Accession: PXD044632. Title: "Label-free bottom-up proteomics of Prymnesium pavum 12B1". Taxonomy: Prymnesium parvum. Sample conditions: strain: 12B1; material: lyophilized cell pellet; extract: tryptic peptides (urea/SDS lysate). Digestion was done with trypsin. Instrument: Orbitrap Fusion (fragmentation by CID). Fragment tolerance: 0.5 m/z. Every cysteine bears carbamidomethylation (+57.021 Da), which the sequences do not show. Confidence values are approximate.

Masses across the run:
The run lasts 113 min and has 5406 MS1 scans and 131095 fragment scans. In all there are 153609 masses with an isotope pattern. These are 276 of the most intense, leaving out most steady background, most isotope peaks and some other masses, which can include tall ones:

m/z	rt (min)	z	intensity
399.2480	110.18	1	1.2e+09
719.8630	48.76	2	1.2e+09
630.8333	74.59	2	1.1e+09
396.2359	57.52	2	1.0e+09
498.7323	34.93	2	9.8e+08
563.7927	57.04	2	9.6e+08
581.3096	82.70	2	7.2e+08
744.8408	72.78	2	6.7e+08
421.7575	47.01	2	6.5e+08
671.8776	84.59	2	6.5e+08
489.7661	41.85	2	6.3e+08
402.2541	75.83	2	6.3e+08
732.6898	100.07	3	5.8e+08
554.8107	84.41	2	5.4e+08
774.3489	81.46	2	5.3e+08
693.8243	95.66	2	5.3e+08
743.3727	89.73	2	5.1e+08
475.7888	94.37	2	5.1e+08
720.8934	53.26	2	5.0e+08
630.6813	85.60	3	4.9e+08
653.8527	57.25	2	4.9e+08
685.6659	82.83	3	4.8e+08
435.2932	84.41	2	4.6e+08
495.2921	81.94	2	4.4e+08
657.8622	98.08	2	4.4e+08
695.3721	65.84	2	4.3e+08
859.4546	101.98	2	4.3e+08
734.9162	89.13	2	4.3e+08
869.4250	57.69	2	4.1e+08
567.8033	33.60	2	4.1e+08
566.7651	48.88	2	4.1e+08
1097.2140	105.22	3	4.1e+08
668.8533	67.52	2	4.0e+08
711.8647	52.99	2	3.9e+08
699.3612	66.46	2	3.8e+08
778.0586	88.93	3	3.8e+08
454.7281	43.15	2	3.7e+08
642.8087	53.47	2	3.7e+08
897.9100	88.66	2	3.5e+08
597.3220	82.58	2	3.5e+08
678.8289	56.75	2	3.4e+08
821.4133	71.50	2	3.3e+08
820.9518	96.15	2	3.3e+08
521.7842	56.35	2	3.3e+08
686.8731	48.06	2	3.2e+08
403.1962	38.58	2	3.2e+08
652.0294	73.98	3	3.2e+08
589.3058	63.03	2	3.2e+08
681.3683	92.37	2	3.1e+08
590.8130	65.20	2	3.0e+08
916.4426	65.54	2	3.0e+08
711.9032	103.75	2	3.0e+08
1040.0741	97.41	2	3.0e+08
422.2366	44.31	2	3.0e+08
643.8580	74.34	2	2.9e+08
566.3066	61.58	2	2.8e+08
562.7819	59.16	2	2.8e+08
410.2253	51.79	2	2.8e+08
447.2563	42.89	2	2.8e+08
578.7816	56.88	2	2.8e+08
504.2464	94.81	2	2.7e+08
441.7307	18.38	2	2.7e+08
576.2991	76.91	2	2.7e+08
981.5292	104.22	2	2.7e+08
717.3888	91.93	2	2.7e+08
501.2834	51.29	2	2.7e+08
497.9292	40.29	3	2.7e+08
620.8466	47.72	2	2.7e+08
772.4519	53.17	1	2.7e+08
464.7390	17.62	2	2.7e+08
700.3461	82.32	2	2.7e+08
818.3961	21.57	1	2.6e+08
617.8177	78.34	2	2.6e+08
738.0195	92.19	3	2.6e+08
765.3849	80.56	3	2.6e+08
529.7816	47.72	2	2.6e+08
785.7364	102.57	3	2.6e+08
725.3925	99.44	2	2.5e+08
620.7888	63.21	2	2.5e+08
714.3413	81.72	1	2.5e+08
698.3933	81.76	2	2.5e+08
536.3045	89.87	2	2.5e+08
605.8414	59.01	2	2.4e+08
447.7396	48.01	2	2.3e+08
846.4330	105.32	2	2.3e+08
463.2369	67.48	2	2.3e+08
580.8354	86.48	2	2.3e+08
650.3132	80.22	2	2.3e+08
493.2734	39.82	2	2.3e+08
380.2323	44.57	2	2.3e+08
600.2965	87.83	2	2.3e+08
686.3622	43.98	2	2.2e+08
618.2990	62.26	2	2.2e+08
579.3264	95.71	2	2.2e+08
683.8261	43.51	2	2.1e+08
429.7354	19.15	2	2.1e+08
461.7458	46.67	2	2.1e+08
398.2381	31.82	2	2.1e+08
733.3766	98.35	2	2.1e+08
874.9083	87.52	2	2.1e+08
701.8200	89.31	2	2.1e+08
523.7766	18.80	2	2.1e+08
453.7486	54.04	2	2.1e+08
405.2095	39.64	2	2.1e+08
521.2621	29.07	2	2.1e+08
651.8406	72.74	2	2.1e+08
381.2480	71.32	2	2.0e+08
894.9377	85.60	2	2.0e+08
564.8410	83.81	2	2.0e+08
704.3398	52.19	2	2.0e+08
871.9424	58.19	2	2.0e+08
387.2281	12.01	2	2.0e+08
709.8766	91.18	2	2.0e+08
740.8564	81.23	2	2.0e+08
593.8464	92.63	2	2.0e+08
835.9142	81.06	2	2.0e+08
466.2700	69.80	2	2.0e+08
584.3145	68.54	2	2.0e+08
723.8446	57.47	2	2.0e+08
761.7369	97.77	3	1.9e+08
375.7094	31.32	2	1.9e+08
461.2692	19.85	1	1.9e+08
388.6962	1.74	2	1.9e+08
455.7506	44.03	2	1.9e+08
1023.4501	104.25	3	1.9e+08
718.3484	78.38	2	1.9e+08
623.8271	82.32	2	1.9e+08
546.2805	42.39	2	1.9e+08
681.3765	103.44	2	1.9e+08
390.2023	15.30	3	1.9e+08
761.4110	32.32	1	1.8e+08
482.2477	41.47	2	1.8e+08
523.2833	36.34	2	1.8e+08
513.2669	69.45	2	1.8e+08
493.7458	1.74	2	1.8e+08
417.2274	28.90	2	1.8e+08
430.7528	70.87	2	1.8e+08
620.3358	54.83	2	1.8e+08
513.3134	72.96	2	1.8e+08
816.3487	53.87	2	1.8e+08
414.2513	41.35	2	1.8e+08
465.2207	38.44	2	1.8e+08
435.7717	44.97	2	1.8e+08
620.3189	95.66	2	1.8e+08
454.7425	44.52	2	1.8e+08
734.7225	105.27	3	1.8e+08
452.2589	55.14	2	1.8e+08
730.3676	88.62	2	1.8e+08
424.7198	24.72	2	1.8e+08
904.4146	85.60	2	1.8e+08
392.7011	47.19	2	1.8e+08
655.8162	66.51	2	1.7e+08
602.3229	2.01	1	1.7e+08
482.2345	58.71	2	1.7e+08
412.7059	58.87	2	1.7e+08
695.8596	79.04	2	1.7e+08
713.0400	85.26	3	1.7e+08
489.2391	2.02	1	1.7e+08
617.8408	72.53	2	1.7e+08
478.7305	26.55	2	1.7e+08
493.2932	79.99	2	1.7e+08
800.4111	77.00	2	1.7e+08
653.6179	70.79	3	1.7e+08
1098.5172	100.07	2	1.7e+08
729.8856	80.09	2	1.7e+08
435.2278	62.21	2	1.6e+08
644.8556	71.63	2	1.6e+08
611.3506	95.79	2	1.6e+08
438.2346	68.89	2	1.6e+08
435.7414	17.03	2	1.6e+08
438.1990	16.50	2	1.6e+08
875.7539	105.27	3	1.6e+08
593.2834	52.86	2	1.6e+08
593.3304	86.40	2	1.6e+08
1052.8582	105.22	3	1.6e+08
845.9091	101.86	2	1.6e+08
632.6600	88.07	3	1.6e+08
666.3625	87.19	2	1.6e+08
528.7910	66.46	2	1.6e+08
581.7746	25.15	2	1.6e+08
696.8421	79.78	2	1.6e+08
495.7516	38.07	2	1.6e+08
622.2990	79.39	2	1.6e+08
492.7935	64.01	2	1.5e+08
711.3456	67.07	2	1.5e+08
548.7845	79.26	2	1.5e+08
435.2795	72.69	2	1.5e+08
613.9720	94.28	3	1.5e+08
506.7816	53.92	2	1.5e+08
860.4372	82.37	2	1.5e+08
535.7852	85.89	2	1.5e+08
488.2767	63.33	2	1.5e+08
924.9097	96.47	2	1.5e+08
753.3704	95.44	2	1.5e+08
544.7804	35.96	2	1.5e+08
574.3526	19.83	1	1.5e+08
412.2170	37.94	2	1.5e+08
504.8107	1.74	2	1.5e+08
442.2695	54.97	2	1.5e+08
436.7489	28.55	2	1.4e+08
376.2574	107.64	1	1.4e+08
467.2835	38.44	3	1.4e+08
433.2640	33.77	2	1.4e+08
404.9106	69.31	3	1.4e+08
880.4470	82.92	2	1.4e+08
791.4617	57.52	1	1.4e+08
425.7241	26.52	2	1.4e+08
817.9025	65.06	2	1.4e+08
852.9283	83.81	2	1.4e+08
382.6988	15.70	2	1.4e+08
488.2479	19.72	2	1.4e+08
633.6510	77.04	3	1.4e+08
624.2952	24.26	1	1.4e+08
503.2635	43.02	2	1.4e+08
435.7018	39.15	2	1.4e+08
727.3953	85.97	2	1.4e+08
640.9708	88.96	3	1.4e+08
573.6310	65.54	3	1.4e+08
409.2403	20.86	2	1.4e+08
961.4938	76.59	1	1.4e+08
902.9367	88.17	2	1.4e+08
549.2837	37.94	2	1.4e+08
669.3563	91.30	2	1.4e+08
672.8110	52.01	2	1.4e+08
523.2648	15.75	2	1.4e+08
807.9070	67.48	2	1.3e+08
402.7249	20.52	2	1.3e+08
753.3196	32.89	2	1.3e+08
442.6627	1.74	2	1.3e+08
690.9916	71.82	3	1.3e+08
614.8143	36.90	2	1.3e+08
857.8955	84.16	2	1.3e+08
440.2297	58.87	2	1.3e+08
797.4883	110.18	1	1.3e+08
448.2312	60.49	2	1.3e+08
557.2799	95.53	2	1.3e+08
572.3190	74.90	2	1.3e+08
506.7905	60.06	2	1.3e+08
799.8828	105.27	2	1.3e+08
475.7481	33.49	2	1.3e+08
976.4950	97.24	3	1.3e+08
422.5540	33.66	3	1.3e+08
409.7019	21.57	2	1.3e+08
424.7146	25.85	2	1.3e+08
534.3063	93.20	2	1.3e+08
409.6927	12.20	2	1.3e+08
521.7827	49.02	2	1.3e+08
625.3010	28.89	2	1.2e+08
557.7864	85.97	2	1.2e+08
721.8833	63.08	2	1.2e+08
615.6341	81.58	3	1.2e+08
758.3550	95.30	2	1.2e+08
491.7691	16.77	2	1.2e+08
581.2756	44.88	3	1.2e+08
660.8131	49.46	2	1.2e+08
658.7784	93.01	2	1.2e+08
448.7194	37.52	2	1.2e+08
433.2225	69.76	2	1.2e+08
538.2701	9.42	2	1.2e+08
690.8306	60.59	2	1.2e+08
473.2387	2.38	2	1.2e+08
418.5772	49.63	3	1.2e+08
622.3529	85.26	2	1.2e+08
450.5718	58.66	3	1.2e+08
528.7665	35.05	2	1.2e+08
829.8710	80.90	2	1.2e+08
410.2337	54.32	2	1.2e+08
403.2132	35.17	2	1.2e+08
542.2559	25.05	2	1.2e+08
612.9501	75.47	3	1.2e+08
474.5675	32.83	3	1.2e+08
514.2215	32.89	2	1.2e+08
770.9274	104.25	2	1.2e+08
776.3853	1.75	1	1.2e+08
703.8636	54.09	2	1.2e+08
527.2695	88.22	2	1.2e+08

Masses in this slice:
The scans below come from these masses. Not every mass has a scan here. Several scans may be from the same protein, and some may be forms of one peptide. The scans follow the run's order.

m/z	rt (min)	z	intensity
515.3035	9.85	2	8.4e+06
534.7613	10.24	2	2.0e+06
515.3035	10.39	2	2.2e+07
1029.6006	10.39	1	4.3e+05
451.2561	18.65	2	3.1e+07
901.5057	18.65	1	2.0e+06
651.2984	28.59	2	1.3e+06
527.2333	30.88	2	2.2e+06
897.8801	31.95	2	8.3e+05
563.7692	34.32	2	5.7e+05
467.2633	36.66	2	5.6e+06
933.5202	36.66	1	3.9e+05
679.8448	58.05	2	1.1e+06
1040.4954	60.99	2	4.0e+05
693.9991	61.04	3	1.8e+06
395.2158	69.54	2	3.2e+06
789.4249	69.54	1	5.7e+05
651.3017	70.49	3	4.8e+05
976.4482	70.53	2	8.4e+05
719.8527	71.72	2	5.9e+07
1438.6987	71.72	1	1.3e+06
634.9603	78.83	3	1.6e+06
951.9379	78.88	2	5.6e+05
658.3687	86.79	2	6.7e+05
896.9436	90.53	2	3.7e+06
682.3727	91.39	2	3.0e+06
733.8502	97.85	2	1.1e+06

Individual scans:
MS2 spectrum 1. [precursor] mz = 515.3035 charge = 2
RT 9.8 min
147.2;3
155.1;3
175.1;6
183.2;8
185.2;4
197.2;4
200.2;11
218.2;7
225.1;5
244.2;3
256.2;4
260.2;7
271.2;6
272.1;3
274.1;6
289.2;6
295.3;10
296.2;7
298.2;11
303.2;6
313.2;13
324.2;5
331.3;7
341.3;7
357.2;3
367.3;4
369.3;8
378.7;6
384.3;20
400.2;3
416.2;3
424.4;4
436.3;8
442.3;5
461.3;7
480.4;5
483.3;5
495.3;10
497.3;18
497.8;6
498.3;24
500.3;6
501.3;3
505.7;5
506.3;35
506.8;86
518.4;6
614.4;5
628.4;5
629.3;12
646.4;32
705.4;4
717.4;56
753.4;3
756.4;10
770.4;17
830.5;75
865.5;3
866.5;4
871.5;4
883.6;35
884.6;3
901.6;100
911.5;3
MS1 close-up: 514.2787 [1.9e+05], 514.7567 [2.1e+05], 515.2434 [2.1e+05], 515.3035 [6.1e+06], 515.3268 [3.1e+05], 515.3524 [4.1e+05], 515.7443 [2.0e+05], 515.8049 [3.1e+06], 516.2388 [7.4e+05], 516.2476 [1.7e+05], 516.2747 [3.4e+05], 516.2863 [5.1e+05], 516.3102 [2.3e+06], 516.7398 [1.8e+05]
Interpretation: KALAQGSNLK, probability 99%
From: Large ribosomal subunit protein uL23 N-terminal domain-containing protein (AB1Y20_023736, A0AB34JH39)
What each peak is: 147.2 is y1, 260.2 is y2, 461.3 is y4, 518.4 is y5, 646.4 is y6, 717.4 is y7, 830.5 is y8, 901.6 is y9, 200.2 is b2, 313.2 is b3, 384.3 is b4, 770.4 is b8, 883.6 is b9, 357.2 is y3-NH3, 500.3 is y5-H2O, 629.3 is y6-NH3, 183.2 is b2-NH3, 295.3 is b3-H2O, 367.3 is b4-NH3, 495.3 is b5-NH3, 753.4 is b8-NH3, 865.5 is b9-H2O, 866.5 is b9-NH3, 506.3 is parent-H2O++

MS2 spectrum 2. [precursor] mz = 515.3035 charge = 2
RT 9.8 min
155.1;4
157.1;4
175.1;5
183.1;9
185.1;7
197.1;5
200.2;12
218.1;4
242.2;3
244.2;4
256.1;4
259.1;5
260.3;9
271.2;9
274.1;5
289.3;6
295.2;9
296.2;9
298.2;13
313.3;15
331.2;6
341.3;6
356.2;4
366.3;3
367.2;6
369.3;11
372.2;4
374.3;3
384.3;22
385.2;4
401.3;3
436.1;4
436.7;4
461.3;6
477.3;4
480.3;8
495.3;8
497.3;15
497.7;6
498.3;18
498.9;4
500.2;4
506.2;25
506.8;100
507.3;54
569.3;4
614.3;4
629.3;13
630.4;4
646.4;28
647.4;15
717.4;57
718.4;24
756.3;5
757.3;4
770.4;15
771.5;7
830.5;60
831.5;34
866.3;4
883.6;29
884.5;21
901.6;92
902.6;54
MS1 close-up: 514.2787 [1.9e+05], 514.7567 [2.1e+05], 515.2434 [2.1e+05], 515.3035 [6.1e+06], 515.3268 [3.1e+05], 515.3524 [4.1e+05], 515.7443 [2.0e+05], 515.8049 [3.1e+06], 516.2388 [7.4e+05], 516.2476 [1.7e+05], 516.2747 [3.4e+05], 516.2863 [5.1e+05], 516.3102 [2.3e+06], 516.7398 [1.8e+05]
Same precursor as scan 1 and at about the same time. Shared peaks include scan 1's b8, b9, y2, y4, y6, y7, y8 and y9.
Interpretation: KALAQGSNLK, probability 99%
From: Large ribosomal subunit protein uL23 N-terminal domain-containing protein (AB1Y20_023736, A0AB34JH39)
What each peak is: 260.3 is y2, 374.3 is y3, 461.3 is y4, 646.4 is y6, 717.4 is y7, 830.5 is y8, 901.6 is y9, 200.2 is b2, 313.3 is b3, 384.3 is b4, 569.3 is b6, 770.4 is b8, 883.6 is b9, 242.2 is y2-H2O, 629.3 is y6-NH3, 183.1 is b2-NH3, 295.2 is b3-H2O, 366.3 is b4-H2O, 367.2 is b4-NH3, 495.3 is b5-NH3, 506.2 is parent-H2O++, 385.2 is b4 13C, 630.4 is y6-NH3 13C, 647.4 is y6 13C, 718.4 is y7 13C, 771.5 is b8 13C, 831.5 is y8 13C, 902.6 is y9 13C

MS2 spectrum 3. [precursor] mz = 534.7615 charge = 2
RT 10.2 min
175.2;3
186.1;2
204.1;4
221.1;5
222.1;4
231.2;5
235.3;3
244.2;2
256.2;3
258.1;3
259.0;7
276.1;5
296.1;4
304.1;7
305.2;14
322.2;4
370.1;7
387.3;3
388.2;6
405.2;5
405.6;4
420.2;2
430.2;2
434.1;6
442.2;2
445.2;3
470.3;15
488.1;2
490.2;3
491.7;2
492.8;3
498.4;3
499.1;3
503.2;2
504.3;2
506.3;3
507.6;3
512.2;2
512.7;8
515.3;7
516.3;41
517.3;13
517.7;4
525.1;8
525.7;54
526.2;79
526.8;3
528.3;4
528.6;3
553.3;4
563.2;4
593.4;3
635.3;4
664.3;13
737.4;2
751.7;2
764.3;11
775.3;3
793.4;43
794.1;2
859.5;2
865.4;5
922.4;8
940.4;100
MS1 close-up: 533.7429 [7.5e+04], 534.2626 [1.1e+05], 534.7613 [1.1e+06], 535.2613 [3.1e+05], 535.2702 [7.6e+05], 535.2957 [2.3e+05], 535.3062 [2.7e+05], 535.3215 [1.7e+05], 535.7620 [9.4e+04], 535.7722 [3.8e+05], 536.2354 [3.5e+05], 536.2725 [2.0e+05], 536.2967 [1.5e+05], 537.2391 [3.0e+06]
Interpretation: KFETEETGK, probability 99%
From: ATP phosphoribosyltransferase (AB1Y20_020429, A0AB34JV81)
What each peak is: 204.1 is y2, 305.2 is y3, 434.1 is y4, 563.2 is y5, 664.3 is y6, 793.4 is y7, 940.4 is y8, 276.1 is b2, 405.2 is b3, 506.3 is b4, 635.3 is b5, 764.3 is b6, 865.4 is b7, 922.4 is b8, 186.1 is y2-H2O, 775.3 is y7-H2O, 258.1 is b2-H2O, 259.0 is b2-NH3, 387.3 is b3-H2O, 388.2 is b3-NH3, 488.1 is b4-H2O, 526.2 is parent-H2O++

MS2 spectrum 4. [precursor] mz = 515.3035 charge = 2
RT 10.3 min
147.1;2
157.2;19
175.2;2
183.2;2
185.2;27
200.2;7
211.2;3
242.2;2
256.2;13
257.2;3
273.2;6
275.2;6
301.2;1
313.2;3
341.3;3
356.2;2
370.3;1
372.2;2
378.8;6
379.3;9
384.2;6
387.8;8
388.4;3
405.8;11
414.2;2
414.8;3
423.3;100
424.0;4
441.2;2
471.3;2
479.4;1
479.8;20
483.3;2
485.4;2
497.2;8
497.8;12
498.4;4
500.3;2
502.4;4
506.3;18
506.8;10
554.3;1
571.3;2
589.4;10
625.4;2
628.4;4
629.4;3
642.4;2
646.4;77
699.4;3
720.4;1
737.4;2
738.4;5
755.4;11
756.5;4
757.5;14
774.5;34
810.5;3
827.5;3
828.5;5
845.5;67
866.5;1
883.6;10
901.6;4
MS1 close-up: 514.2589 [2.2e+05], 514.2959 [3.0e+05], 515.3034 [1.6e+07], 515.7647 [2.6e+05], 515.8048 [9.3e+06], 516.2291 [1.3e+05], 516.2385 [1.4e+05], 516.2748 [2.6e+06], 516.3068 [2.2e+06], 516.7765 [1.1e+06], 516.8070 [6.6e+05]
Interpretation: ALAQGSNLKK, probability 99%
From: Large ribosomal subunit protein uL23 N-terminal domain-containing protein (AB1Y20_023736, A0AB34JH39)
What each peak is: 147.1 is y1, 275.2 is y2, 388.4 is y3, 502.4 is y4, 589.4 is y5, 646.4 is y6, 774.5 is y7, 387.8 is y7++, 845.5 is y8, 479.8 is y9++, 185.2 is b2, 256.2 is b3, 384.2 is b4, 441.2 is b5, 642.4 is b7, 755.4 is b8, 883.6 is b9, 571.3 is y5-H2O, 628.4 is y6-H2O, 757.5 is y7-NH3, 827.5 is y8-H2O, 828.5 is y8-NH3, 625.4 is b7-NH3, 737.4 is b8-H2O, 738.4 is b8-NH3, 866.5 is b9-NH3, 157.2 is a2, 423.3 is y8++ or b5-H2O, 506.3 is parent-H2O++

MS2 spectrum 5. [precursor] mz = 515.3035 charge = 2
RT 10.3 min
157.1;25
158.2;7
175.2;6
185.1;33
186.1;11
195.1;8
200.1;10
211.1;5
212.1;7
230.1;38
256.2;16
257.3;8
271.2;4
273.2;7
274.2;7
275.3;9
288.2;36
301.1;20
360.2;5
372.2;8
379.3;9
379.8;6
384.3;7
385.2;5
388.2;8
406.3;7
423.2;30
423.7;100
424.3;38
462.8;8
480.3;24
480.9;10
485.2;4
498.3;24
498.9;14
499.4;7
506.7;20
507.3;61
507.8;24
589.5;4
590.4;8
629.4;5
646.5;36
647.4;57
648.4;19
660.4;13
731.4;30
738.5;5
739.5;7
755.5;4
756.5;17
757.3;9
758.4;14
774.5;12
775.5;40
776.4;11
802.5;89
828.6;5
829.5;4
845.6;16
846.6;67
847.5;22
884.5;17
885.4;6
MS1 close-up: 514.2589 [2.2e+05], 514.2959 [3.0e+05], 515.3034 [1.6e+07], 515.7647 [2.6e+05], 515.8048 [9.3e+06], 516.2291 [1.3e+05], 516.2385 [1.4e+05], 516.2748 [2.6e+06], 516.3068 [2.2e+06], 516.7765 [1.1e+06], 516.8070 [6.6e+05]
The same precursor as scan 4 and at about the same time. Shared peaks include that scan's b4, b8, y2, y3, y5, y6, y7 and y8.
Interpretation: ALAQGSNLKK, probability 99%
From: Large ribosomal subunit protein uL23 N-terminal domain-containing protein (AB1Y20_023736, A0AB34JH39)
What each peak is: 275.3 is y2, 388.2 is y3, 589.5 is y5, 646.5 is y6, 774.5 is y7, 845.6 is y8, 423.7 is y8++, 185.1 is b2, 256.2 is b3, 384.3 is b4, 755.5 is b8, 629.4 is y6-NH3, 756.5 is y7-H2O, 828.6 is y8-NH3, 424.3 is b5-NH3, 738.5 is b8-NH3, 157.1 is a2, 757.3 is y7-H2O 13C

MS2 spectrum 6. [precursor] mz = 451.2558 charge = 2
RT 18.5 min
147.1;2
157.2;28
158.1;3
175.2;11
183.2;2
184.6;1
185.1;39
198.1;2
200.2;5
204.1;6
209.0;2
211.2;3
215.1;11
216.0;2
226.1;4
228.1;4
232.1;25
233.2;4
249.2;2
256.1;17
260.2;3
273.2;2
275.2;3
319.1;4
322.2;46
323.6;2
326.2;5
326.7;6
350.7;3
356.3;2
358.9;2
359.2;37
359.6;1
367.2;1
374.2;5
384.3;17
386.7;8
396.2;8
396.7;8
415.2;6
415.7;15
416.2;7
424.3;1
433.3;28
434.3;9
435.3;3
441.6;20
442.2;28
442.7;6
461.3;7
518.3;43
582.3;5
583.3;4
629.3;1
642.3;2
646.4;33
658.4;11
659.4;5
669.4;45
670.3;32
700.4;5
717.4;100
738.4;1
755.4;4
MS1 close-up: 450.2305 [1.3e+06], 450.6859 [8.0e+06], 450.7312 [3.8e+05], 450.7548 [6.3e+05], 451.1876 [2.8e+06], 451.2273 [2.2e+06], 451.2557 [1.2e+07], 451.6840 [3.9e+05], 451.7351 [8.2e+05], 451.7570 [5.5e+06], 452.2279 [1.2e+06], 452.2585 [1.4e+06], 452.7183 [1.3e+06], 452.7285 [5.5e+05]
Compared with scan 1, the neutral mass is about 128.10 Da lighter. Shared peaks include that scan's y1, y2, y4, y5, y6 and y7. Moved by the same mass: scan 1's b3 to 185.1 (b2 here), b4 to 256.1 (b3 here), b8 to 642.3 (b7 here), b9 to 755.4 (b8 here).
Interpretation: ALAQGSNLK, probability 99%
From: Large ribosomal subunit protein uL23 N-terminal domain-containing protein (AB1Y20_023736, A0AB34JH39)
What each peak is: 147.1 is y1, 260.2 is y2, 374.2 is y3, 461.3 is y4, 518.3 is y5, 646.4 is y6, 717.4 is y7, 359.2 is y7++, 415.7 is y8++, 185.1 is b2, 256.1 is b3, 384.3 is b4, 642.3 is b7, 755.4 is b8, 700.4 is y7-NH3, 424.3 is b5-NH3, 157.2 is a2, 442.2 is parent-H2O++

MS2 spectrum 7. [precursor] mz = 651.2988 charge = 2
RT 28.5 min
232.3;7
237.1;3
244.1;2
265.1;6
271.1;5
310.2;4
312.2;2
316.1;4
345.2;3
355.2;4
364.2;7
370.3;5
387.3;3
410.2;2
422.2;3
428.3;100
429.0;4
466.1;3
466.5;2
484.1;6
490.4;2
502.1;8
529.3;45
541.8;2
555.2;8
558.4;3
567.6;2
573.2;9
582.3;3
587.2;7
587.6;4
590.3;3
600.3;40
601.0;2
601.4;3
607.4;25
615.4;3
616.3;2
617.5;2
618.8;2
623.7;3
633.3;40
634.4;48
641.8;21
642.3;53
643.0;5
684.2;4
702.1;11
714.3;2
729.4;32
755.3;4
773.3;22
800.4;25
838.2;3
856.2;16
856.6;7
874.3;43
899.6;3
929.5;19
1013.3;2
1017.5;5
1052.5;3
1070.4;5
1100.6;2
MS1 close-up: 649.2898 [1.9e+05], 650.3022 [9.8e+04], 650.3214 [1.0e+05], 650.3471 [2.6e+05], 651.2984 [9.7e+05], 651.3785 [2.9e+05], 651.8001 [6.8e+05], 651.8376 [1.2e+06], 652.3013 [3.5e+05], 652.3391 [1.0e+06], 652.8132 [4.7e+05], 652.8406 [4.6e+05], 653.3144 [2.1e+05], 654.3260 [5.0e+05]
Interpretation: GEGEEAEATPVGR, probability 99%
From: Telomeric repeat-binding factor 2-interacting protein 1 (AB1Y20_004178, A0AB34J9H6)
What each peak is: 232.3 is y2, 428.3 is y4, 529.3 is y5, 600.3 is y6, 729.4 is y7, 800.4 is y8, 929.5 is y9, 244.1 is b3, 502.1 is b5, 573.2 is b6, 702.1 is b7, 773.3 is b8, 874.3 is b9, 1070.4 is b11, 582.3 is y6-H2O, 355.2 is b4-H2O, 484.1 is b5-H2O, 555.2 is b6-H2O, 684.2 is b7-H2O, 755.3 is b8-H2O, 856.2 is b9-H2O, 1052.5 is b11-H2O, 345.2 is a4, 642.3 is parent-H2O++

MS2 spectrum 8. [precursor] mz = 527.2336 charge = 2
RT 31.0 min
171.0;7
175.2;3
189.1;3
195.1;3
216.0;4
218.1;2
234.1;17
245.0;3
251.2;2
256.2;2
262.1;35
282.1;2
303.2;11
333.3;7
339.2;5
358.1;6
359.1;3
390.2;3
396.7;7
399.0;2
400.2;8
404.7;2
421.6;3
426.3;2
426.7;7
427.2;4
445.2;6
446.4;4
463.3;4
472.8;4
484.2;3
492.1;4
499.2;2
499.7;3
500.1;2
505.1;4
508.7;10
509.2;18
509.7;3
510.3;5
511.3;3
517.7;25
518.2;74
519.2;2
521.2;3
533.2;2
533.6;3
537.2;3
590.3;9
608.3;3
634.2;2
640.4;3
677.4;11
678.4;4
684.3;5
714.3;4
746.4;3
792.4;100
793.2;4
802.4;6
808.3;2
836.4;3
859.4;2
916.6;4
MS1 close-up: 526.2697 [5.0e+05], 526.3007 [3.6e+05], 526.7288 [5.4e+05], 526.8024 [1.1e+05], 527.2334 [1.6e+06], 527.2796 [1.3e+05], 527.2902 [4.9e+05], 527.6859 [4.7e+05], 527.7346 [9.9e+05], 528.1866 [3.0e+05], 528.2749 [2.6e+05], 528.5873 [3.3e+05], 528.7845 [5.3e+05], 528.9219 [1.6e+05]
Interpretation: CTPSAFGDAK, probability 99%
From: Uncharacterized protein (AB1Y20_019832, A0AB34JW83)
What each peak is: 218.1 is y2, 333.3 is y3, 390.2 is y4, 608.3 is y6, 792.4 is y8, 262.1 is b2, 836.4 is b8, 590.3 is y6-H2O, 677.4 is y7-H2O, 499.2 is b5-H2O, 234.1 is a2, 518.2 is parent-H2O++

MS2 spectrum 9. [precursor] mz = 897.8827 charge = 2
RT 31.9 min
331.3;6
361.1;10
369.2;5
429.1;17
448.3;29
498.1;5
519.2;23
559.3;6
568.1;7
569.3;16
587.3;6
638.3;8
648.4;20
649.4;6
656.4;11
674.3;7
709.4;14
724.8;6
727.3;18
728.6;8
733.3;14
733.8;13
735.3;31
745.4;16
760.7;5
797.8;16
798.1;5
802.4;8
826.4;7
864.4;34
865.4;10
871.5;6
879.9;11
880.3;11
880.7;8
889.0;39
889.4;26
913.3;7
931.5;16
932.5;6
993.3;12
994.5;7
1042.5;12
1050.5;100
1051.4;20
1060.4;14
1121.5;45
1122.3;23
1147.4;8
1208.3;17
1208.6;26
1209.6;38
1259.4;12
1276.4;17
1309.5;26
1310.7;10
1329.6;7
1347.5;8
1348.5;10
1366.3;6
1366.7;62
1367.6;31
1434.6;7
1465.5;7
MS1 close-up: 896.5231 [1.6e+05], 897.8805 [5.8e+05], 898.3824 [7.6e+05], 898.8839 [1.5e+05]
Interpretation: AEEVGTSAGEESEASGER, probability 99%
From: Uncharacterized protein (AB1Y20_016704, A0AB34IEB5)
What each peak is: 361.1 is y3, 448.3 is y4, 519.2 is y5, 648.4 is y6, 735.3 is y7, 864.4 is y8, 993.3 is y9, 1050.5 is y10, 1121.5 is y11, 1208.6 is y12, 1309.5 is y13, 1366.7 is y14, 1465.5 is y15, 733.3 is y15++, 798.1 is y16++, 587.3 is b6, 674.3 is b7, 745.4 is b8, 802.4 is b9, 931.5 is b10, 1060.4 is b11, 1147.4 is b12, 1276.4 is b13, 1347.5 is b14, 1434.6 is b15, 1348.5 is y14-H2O, 569.3 is b6-H2O, 656.4 is b7-H2O, 727.3 is b8-H2O, 913.3 is b10-H2O, 1042.5 is b11-H2O, 1329.6 is b14-H2O, 559.3 is a6, 889.0 is parent-H2O++, 649.4 is y6 13C, 865.4 is y8 13C, 932.5 is b10 13C, 994.5 is y9 13C, 1051.4 is y10 13C, 1122.3 is y11 13C, 1310.7 is y13 13C, 1367.6 is y14 13C

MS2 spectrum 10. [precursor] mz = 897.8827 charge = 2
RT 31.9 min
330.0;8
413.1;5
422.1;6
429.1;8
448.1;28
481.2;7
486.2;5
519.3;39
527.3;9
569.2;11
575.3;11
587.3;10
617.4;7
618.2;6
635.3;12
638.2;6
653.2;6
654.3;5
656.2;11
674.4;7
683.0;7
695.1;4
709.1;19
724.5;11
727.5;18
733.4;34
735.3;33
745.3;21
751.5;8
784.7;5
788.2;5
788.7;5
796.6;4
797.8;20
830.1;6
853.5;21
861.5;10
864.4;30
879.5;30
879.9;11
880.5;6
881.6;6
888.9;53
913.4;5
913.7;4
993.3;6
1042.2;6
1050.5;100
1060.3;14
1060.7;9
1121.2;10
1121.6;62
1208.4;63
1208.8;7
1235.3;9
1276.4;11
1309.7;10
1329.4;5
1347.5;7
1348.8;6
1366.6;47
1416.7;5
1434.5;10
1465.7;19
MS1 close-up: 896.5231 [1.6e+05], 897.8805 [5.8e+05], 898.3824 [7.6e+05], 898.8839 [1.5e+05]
Same precursor as scan 9 and at about the same time. Recurring here: scan 9's y10, y11, y12, y13, y14, y15, y15++ and y16++.
Interpretation: AEEVGTSAGEESEASGER, probability 99%
From: Uncharacterized protein (AB1Y20_016704, A0AB34IEB5)
What each peak is: 448.1 is y4, 519.3 is y5, 735.3 is y7, 864.4 is y8, 993.3 is y9, 1050.5 is y10, 1121.6 is y11, 1208.4 is y12, 1309.7 is y13, 1366.6 is y14, 1465.7 is y15, 733.4 is y15++, 797.8 is y16++, 330.0 is b3, 429.1 is b4, 486.2 is b5, 587.3 is b6, 674.4 is b7, 745.3 is b8, 1060.3 is b11, 1276.4 is b13, 1347.5 is b14, 1434.5 is b15, 724.5 is y15-H2O++, 853.5 is y17-H2O++, 569.2 is b6-H2O, 656.2 is b7-H2O, 727.5 is b8-H2O, 913.4 is b10-H2O, 1416.7 is b15-H2O, 888.9 is parent-H2O++

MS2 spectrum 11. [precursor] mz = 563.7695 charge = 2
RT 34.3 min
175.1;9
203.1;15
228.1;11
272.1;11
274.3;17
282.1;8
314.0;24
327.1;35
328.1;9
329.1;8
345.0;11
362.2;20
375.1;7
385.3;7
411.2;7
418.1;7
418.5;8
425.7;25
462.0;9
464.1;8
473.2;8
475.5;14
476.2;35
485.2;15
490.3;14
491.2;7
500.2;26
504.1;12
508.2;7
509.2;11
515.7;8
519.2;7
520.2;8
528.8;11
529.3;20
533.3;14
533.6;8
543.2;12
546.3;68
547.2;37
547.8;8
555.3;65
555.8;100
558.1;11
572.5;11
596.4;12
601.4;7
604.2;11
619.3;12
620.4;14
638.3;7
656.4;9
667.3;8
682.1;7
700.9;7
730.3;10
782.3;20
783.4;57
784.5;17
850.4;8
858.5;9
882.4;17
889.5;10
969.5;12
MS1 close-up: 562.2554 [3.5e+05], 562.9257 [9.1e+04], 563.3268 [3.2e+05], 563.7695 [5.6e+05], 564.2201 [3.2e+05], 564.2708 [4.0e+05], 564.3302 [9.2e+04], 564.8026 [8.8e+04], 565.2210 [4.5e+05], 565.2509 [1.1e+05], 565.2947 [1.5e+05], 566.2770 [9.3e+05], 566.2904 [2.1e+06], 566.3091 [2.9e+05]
Interpretation: ASSVYEESVR, probability 99%
From: Uncharacterized protein (AB1Y20_015506, A0AB34K0M6)
What each peak is: 175.1 is y1, 274.3 is y2, 490.3 is y4, 782.3 is y6, 345.0 is b4, 508.2 is b5, 473.2 is y4-NH3, 601.4 is y5-H2O, 519.2 is y9-H2O++, 228.1 is b3-H2O, 327.1 is b4-H2O, 619.3 is y5 or b6-H2O

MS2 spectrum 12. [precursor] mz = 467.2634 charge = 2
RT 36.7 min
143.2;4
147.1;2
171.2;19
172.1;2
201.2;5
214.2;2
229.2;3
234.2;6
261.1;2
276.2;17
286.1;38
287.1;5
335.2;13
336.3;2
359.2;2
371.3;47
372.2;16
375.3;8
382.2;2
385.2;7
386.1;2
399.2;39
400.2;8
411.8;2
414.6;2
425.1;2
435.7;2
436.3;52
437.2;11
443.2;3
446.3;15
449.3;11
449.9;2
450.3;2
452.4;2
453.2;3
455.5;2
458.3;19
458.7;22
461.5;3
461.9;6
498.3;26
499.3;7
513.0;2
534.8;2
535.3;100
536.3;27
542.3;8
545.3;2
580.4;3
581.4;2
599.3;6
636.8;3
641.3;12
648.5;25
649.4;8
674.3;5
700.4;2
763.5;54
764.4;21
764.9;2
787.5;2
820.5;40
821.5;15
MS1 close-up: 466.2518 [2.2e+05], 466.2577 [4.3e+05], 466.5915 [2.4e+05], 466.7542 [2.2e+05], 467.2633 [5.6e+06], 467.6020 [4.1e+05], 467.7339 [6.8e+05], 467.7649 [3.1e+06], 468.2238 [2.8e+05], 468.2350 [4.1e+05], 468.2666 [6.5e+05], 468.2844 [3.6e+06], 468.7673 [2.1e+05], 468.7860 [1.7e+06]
Interpretation: LGDIVTTSK, probability 99%
From: Uncharacterized protein (AB1Y20_019832, A0AB34JW83)
What each peak is: 147.1 is y1, 234.2 is y2, 335.2 is y3, 436.3 is y4, 535.3 is y5, 648.5 is y6, 763.5 is y7, 820.5 is y8, 171.2 is b2, 286.1 is b3, 399.2 is b4, 498.3 is b5, 599.3 is b6, 700.4 is b7, 787.5 is b8, 143.2 is a2, 458.3 is parent-H2O++, 400.2 is b4 13C, 437.2 is y4 13C, 499.3 is b5 13C, 536.3 is y5 13C, 649.4 is y6 13C, 764.4 is y7 13C, 821.5 is y8 13C

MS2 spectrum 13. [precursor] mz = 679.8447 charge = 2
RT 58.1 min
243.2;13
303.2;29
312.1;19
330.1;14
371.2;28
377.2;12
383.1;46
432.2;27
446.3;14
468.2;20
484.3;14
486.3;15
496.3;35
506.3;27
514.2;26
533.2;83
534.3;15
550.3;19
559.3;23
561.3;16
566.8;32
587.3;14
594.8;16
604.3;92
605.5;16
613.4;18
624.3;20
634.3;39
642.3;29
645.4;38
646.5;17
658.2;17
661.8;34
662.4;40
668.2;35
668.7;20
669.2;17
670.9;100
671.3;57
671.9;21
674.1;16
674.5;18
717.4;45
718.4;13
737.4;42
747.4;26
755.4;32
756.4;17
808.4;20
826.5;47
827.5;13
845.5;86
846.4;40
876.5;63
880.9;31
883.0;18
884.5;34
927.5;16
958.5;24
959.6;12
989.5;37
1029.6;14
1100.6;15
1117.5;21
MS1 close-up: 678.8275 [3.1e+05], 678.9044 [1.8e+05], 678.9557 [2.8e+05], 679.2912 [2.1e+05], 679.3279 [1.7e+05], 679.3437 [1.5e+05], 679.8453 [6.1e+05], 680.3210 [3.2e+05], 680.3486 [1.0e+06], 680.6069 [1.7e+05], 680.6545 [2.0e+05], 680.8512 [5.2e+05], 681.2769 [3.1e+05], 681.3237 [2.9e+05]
Interpretation: EEAAIQIATEQR, probability 99%
From: Ubiquitin thioesterase OTU (AB1Y20_000992, A0AB34K704)
What each peak is: 303.2 is y2, 432.2 is y3, 533.2 is y4, 604.3 is y5, 717.4 is y6, 845.5 is y7, 958.5 is y8, 1029.6 is y9, 1100.6 is y10, 330.1 is b3, 514.2 is b5, 642.3 is b6, 755.4 is b7, 826.5 is b8, 927.5 is b9, 587.3 is y5-NH3, 312.1 is b3-H2O, 383.1 is b4-H2O, 496.3 is b5-H2O, 624.3 is b6-H2O, 737.4 is b7-H2O, 808.4 is b8-H2O, 486.3 is a5, 670.9 is parent-H2O++, 534.3 is y4 13C, 605.5 is y5 13C, 718.4 is y6 13C, 756.4 is b7 13C, 846.4 is y7 13C, 959.6 is y8 13C

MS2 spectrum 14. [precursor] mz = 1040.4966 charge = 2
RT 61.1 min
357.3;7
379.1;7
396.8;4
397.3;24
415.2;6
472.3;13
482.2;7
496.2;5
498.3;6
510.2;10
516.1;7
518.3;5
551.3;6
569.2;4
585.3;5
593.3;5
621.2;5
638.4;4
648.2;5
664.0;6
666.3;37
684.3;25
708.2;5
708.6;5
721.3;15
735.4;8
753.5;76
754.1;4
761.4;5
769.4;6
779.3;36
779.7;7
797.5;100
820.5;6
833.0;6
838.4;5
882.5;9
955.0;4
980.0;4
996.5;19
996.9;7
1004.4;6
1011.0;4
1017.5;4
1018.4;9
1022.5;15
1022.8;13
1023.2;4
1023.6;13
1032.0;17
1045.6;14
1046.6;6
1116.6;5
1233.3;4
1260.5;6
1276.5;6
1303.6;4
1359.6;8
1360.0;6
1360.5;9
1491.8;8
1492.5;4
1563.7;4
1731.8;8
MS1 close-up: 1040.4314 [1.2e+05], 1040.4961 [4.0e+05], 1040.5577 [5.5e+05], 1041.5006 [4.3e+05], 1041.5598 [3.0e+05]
Interpretation: KFNQASQCAPQVGLSDMAK, probability 90%
From: Uncharacterized protein (AB1Y20_019832, A0AB34JW83)
What each peak is: 551.3 is y5, 721.3 is y7, 820.5 is y8, 1045.6 is y10, 1116.6 is y11, 1276.5 is y12, 1491.8 is y14, 518.3 is b4, 1260.5 is b11, 1359.6 is b12, 1731.8 is b16, 1017.5 is b9-H2O, 1018.4 is b9-NH3, 648.2 is a6, 1046.6 is y10 13C

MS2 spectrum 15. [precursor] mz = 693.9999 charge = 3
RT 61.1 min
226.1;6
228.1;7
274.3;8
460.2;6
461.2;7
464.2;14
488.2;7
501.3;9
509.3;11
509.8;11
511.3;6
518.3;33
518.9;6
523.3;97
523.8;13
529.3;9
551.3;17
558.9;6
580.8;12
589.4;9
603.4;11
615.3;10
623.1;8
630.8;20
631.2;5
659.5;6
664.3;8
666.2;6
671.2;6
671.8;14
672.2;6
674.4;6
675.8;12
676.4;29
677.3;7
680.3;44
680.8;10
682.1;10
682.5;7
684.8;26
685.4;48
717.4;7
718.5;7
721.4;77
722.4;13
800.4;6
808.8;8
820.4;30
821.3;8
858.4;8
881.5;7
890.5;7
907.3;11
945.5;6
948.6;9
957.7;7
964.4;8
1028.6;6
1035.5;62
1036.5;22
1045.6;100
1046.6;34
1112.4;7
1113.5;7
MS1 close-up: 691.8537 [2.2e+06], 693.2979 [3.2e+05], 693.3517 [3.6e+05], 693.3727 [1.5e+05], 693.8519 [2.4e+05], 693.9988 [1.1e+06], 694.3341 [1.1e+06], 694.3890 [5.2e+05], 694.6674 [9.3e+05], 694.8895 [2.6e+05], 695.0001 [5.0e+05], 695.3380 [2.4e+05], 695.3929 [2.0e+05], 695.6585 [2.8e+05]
Same neutral mass as scan 14, in a different charge state and at about the same time. Shared peaks include that scan's y5, y7, y8 and y10.
Interpretation: KFNQASQCAPQVGLSDMAK, probability 99%
From: Uncharacterized protein (AB1Y20_019832, A0AB34JW83)
What each peak is: 464.2 is y4, 551.3 is y5, 664.3 is y6, 721.4 is y7, 820.4 is y8, 948.6 is y9, 1045.6 is y10, 523.3 is y10++, 558.9 is y11++, 589.4 is b5, 676.4 is b6, 964.4 is b8, 1035.5 is b9, 630.8 is b11++, 680.3 is b12++, 1028.6 is y10-NH3, 501.3 is b4-NH3, 509.3 is b9-H2O++, 518.3 is b4 or b9++, 671.8 is b12-NH3++ or b12-H2O++, 677.3 is b6 13C, 722.4 is y7 13C, 821.3 is y8 13C, 1036.5 is b9 13C, 1046.6 is y10 13C

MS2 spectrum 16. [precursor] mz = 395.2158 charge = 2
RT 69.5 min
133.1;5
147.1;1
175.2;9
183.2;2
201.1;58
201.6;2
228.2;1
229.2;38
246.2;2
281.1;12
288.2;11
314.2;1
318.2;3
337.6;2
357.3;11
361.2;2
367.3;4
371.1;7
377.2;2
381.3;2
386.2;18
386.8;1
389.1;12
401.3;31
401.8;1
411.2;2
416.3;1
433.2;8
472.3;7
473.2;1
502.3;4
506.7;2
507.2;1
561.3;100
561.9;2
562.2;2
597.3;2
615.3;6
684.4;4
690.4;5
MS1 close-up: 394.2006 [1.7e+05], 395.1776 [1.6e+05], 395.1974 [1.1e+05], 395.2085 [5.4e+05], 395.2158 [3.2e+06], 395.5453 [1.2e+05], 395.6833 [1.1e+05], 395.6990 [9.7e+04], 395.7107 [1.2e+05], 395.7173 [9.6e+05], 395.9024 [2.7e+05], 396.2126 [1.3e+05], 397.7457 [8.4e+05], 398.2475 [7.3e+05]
Interpretation: (ac)-MSGALLR, probability 95%
From: persulfide dioxygenase (AB1Y20_010836, A0AB34ITX4)
What each peak is: 175.2 is y1, 288.2 is y2, 401.3 is y3, 472.3 is y4, 318.2 is b3, 389.1 is b4, 502.3 is b5, 615.3 is b6, 371.1 is b4-H2O, 386.2 is parent-H2O++, 473.2 is y4 13C

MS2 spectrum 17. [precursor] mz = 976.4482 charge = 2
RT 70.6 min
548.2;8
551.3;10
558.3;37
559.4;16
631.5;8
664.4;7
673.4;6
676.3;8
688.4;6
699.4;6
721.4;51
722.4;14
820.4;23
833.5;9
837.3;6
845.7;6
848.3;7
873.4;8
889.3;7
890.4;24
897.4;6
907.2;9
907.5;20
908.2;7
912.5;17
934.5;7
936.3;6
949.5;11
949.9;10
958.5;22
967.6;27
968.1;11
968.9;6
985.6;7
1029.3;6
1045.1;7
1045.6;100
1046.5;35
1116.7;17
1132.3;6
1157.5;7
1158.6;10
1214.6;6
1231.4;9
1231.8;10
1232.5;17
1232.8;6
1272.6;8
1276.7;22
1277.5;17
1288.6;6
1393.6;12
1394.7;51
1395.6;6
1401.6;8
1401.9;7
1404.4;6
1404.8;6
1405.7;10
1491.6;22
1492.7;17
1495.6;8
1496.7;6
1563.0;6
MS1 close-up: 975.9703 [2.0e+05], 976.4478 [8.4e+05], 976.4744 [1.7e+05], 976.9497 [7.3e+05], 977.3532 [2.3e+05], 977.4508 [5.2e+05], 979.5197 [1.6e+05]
Relative to scan 15, the neutral mass is about 128.10 Da lighter. The peaks in common include that scan's y5, y6, y7, y8 and y10. Shifted by that mass: scan 15's b6 to 548.2 (b5 here), b9 to 907.5 (b8 here).
Interpretation: FNQASQCAPQVGLSDMAK, probability 99%
From: Uncharacterized protein (AB1Y20_019832, A0AB34JW83)
What each peak is: 551.3 is y5, 664.4 is y6, 721.4 is y7, 820.4 is y8, 1045.6 is y10, 1116.7 is y11, 1276.7 is y12, 1404.8 is y13, 1491.6 is y14, 548.2 is b5, 676.3 is b6, 907.5 is b8, 1288.6 is b12, 1401.6 is b13, 889.3 is b8-H2O, 890.4 is b8-NH3, 1214.6 is b11-NH3, 967.6 is parent-H2O++, 722.4 is y7 13C, 1046.5 is y10 13C, 1277.5 is y12 13C, 1492.7 is y14 13C

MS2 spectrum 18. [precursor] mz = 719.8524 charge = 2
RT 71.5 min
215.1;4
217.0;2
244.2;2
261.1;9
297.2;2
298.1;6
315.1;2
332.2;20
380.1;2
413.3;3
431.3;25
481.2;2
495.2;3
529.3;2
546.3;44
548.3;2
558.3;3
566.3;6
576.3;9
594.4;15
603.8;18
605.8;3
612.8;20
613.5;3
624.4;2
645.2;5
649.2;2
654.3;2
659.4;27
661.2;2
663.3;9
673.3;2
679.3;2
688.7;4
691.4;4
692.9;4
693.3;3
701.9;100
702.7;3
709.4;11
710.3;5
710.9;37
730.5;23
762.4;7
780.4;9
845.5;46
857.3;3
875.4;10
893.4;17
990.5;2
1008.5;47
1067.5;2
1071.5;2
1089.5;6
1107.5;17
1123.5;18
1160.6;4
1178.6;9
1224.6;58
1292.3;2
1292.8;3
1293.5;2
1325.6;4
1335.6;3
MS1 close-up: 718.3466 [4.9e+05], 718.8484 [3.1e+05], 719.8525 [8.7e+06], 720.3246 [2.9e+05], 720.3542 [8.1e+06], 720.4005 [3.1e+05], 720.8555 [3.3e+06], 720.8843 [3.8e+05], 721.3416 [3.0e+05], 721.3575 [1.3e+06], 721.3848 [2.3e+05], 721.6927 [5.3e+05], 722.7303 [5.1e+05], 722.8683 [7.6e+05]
Interpretation: LTTDYDALDVANK, probability 99%
From: Large ribosomal subunit protein uL23 N-terminal domain-containing protein (AB1Y20_023736, A0AB34JH39)
What each peak is: 261.1 is y2, 332.2 is y3, 546.3 is y5, 659.4 is y6, 730.5 is y7, 845.5 is y8, 1008.5 is y9, 1123.5 is y10, 1224.6 is y11, 612.8 is y11++, 1325.6 is y12, 663.3 is y12++, 215.1 is b2, 594.4 is b5, 709.4 is b6, 780.4 is b7, 893.4 is b8, 1107.5 is b10, 1178.6 is b11, 244.2 is y2-NH3, 315.1 is y3-NH3, 529.3 is y5-NH3, 603.8 is y11-H2O++, 298.1 is b3-H2O, 576.3 is b5-H2O, 691.4 is b6-H2O, 762.4 is b7-H2O, 875.4 is b8-H2O, 1089.5 is b10-H2O, 1160.6 is b11-H2O, 566.3 is a5, 431.3 is b4 or y4, 710.9 is parent-H2O++, 710.3 is b6 13C

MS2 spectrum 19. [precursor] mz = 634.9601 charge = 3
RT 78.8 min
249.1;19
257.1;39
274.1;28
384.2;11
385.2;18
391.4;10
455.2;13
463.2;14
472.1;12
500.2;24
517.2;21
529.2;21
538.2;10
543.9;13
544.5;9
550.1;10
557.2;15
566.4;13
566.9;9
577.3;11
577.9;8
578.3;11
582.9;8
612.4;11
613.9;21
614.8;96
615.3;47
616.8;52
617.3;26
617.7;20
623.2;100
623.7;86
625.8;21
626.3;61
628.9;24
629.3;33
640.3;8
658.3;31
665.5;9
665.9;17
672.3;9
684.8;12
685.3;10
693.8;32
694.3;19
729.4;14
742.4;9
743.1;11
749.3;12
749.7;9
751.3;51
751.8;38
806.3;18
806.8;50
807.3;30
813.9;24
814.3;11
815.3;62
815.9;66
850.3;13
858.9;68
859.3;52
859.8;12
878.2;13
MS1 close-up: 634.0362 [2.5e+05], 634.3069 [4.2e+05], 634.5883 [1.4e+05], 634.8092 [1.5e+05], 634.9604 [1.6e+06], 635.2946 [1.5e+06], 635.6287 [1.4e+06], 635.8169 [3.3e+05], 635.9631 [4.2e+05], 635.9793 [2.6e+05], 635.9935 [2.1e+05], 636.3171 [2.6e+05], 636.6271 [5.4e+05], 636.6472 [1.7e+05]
Interpretation: WSQDGTPHQDVNFPFK, probability 99%
From: Uncharacterized protein (AB1Y20_019832, A0AB34JW83)
What each peak is: 391.4 is y3, 566.4 is y9++, 614.8 is y10++, 665.5 is y11++, 693.8 is y12++, 751.8 is y13++, 815.9 is y14++, 858.9 is y15++, 274.1 is b2, 517.2 is b4, 455.2 is b8++, 626.3 is b11++, 384.2 is b3-H2O, 385.2 is b3-NH3, 500.2 is b4-NH3, 538.2 is y4 or y14-H2O+++, 629.3 is parent-H2O+++

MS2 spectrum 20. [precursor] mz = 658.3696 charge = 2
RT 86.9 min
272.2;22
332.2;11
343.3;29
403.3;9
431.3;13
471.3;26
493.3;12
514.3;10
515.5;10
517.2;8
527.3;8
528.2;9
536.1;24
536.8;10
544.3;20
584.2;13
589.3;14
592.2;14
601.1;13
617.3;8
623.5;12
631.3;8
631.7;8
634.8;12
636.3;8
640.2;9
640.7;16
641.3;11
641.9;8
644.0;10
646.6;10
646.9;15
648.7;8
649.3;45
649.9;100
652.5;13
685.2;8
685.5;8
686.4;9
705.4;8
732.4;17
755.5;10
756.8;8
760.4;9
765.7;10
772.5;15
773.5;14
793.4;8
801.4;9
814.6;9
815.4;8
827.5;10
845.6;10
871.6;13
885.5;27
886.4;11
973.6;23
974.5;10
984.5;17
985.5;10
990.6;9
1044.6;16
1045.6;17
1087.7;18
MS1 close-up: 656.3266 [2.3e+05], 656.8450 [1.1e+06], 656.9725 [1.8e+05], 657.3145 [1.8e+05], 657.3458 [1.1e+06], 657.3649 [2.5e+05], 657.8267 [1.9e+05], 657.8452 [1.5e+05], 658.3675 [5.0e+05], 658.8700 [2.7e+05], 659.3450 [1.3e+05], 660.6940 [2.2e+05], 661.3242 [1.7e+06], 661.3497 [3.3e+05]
Interpretation: FALVEATLQAPR, probability 99%
From: Uncharacterized protein (AB1Y20_015506, A0AB34K0M6)
What each peak is: 272.2 is y2, 471.3 is y4, 685.5 is y6, 885.5 is y8, 984.5 is y9, 332.2 is b3, 431.3 is b4, 631.3 is b6, 732.4 is b7, 845.6 is b8, 973.6 is b9, 1044.6 is b10, 827.5 is b8-H2O, 403.3 is a4, 343.3 is y3 or y6++, 649.3 is parent-H2O++, 886.4 is y8 13C, 974.5 is b9 13C, 985.5 is y9 13C

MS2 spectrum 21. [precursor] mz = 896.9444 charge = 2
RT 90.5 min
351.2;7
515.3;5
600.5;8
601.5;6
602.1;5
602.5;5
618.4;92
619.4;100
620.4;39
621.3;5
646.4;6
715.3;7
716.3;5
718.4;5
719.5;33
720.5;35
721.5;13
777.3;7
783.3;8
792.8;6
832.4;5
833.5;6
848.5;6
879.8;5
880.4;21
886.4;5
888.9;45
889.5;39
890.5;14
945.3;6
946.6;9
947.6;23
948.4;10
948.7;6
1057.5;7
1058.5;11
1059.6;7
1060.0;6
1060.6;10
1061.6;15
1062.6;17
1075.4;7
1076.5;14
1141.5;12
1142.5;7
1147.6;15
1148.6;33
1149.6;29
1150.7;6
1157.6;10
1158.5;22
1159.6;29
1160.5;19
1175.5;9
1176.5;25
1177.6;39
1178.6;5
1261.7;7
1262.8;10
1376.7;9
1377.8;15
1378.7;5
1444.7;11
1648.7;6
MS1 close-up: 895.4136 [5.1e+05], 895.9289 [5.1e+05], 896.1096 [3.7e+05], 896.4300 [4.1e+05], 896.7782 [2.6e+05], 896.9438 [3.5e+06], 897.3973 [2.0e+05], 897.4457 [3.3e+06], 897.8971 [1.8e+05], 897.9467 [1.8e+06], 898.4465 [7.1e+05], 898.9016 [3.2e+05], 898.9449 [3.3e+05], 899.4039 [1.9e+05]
Interpretation: MGSAADLSNGGLTPGLGFK, probability 90%
From: Uncharacterized protein (AB1Y20_019832, A0AB34JW83)
What each peak is: 351.2 is y3, 618.4 is y6, 719.5 is y7, 832.4 is y8, 889.5 is y9, 946.6 is y10, 1060.6 is y11, 1147.6 is y12, 646.4 is b7, 1175.5 is b13, 600.5 is y6-H2O, 515.3 is b6-H2O, 715.3 is b8-H2O, 886.4 is b10-H2O, 1057.5 is b12-NH3, 1157.6 is b13-H2O, 1158.5 is b13-NH3, 888.9 is parent-NH3++, 890.5 is y9 13C

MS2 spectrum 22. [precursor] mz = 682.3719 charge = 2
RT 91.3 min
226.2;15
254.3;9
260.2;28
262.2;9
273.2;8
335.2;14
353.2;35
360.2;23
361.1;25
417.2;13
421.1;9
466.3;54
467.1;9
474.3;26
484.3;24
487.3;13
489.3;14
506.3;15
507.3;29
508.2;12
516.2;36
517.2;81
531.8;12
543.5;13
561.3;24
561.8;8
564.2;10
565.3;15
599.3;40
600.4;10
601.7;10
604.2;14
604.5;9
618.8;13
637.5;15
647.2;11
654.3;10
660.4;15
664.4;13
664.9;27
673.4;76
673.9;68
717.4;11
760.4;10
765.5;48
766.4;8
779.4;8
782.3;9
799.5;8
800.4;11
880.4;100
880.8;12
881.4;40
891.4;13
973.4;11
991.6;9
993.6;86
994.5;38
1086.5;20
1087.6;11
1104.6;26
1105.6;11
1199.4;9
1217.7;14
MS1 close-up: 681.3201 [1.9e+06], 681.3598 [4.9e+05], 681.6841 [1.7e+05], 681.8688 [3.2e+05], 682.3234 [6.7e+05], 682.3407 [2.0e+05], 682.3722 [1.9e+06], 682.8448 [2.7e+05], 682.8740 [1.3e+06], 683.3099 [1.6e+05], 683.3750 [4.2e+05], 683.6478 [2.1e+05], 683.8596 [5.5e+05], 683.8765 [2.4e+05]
Interpretation: (fo)-VDKLDQYTILK, probability 85%
From: Large ribosomal subunit protein uL23 N-terminal domain-containing protein (AB1Y20_023736, A0AB34JH39)
What each peak is: 260.2 is y2, 474.3 is y4, 637.5 is y5, 765.5 is y6, 880.4 is y7, 993.6 is y8, 561.3 is y9++, 484.3 is b4, 599.3 is b5, 991.6 is b8, 1104.6 is b9, 1217.7 is b10, 353.2 is b3-H2O, 466.3 is b4-H2O, 973.4 is b8-H2O, 1086.5 is b9-H2O, 673.4 is parent-H2O++, 467.1 is b4-H2O 13C, 600.4 is b5 13C, 766.4 is y6 13C, 994.5 is y8 13C, 1105.6 is b9 13C

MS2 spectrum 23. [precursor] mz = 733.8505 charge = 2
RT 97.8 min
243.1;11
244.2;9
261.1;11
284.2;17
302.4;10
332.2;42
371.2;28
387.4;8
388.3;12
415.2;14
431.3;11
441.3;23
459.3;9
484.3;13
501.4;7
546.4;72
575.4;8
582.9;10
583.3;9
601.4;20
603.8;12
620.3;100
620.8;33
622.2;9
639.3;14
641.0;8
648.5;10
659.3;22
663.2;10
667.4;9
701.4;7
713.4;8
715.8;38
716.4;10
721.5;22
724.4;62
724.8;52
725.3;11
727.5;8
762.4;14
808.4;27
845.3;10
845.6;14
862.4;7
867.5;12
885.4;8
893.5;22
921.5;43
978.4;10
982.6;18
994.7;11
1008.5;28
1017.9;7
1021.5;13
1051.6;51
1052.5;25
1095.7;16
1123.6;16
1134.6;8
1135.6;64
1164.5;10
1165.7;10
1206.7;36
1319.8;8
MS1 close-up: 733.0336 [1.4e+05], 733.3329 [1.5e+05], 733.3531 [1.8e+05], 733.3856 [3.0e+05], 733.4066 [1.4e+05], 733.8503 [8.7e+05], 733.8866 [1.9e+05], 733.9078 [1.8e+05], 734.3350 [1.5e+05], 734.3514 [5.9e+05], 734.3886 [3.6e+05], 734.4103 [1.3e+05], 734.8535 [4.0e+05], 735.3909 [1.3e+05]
Against scan 18, the neutral mass is about 28.00 Da heavier. Recurring here: that scan's y2, y3, y5, y6, y8, y9 and y10. Shifted by that mass: that scan's b2 to 243.1, b5 to 622.2, b7 to 808.4, b8 to 921.5, b10 to 1135.6.
Interpretation: (fo)-LTTDYDALDVANK, probability 90%
From: Large ribosomal subunit protein uL23 N-terminal domain-containing protein (AB1Y20_023736, A0AB34JH39)
What each peak is: 261.1 is y2, 332.2 is y3, 431.3 is y4, 546.4 is y5, 659.3 is y6, 845.6 is y8, 1008.5 is y9, 1123.6 is y10, 243.1 is b2, 459.3 is b4, 622.2 is b5, 808.4 is b7, 921.5 is b8, 1135.6 is b10, 1206.7 is b11, 441.3 is b4-H2O, 893.5 is a8, 724.4 is parent-H2O++

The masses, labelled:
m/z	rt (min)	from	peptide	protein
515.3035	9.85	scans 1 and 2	KALAQGSNLK	Large ribosomal subunit protein uL23 N-terminal domain-containing protein (A0AB34JH39)
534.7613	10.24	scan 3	KFETEETGK	ATP phosphoribosyltransferase (A0AB34JV81)
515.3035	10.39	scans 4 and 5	ALAQGSNLKK	Large ribosomal subunit protein uL23 N-terminal domain-containing protein (A0AB34JH39)
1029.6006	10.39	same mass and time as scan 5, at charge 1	ALAQGSNLKK	Large ribosomal subunit protein uL23 N-terminal domain-containing protein (A0AB34JH39)
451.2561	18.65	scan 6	ALAQGSNLK	Large ribosomal subunit protein uL23 N-terminal domain-containing protein (A0AB34JH39)
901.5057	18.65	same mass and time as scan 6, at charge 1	ALAQGSNLK	Large ribosomal subunit protein uL23 N-terminal domain-containing protein (A0AB34JH39)
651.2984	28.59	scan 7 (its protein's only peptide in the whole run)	GEGEEAEATPVGR	Telomeric repeat-binding factor 2-interacting protein 1 (A0AB34J9H6) (rests on one peptide)
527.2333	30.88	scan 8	CTPSAFGDAK	Uncharacterized protein (A0AB34JW83)
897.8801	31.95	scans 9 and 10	AEEVGTSAGEESEASGER	Uncharacterized protein (A0AB34IEB5)
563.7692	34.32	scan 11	ASSVYEESVR	Uncharacterized protein (A0AB34K0M6)
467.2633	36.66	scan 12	LGDIVTTSK	Uncharacterized protein (A0AB34JW83)
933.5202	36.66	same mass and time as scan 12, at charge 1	LGDIVTTSK	Uncharacterized protein (A0AB34JW83)
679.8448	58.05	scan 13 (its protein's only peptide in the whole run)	EEAAIQIATEQR	Ubiquitin thioesterase OTU (A0AB34K704) (rests on one peptide)
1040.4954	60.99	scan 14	KFNQASQCAPQVGLSDMAK	Uncharacterized protein (A0AB34JW83)
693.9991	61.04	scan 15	KFNQASQCAPQVGLSDMAK	Uncharacterized protein (A0AB34JW83)
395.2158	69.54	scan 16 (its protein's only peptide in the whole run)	(ac)-MSGALLR	persulfide dioxygenase (A0AB34ITX4) (rests on one peptide)
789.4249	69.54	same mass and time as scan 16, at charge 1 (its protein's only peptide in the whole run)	(ac)-MSGALLR	persulfide dioxygenase (A0AB34ITX4) (rests on one peptide)
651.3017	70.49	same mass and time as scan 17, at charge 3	FNQASQCAPQVGLSDMAK	Uncharacterized protein (A0AB34JW83)
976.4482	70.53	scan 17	FNQASQCAPQVGLSDMAK	Uncharacterized protein (A0AB34JW83)
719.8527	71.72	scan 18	LTTDYDALDVANK	Large ribosomal subunit protein uL23 N-terminal domain-containing protein (A0AB34JH39)
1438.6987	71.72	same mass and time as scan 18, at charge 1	LTTDYDALDVANK	Large ribosomal subunit protein uL23 N-terminal domain-containing protein (A0AB34JH39)
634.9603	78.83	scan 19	WSQDGTPHQDVNFPFK	Uncharacterized protein (A0AB34JW83)
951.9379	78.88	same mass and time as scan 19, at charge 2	WSQDGTPHQDVNFPFK	Uncharacterized protein (A0AB34JW83)
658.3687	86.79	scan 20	FALVEATLQAPR	Uncharacterized protein (A0AB34K0M6)
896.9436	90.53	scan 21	MGSAADLSNGGLTPGLGFK	Uncharacterized protein (A0AB34JW83)
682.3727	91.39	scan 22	(fo)-VDKLDQYTILK	Large ribosomal subunit protein uL23 N-terminal domain-containing protein (A0AB34JH39)
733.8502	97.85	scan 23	(fo)-LTTDYDALDVANK	Large ribosomal subunit protein uL23 N-terminal domain-containing protein (A0AB34JH39)

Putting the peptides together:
- Scans 1, 2, 4, 5, 6, 18, 22 and 23: 5 peptides of Large ribosomal subunit protein uL23 N-terminal domain-containing protein (AB1Y20_023736, A0AB34JH39). These scans cover residues 15-25, 57-67 and 129-141 of its 145 residues.
- Scans 8, 12, 14, 15, 17, 19 and 21: 6 peptides of Uncharacterized protein (AB1Y20_019832, A0AB34JW83). These scans cover residues 173-191, 238-272 and 338-356 of its 453 residues.
- Scans 11 and 20: 2 peptides of Uncharacterized protein (AB1Y20_015506, A0AB34K0M6). These scans cover residues 298-309 and 437-446 of its 844 residues.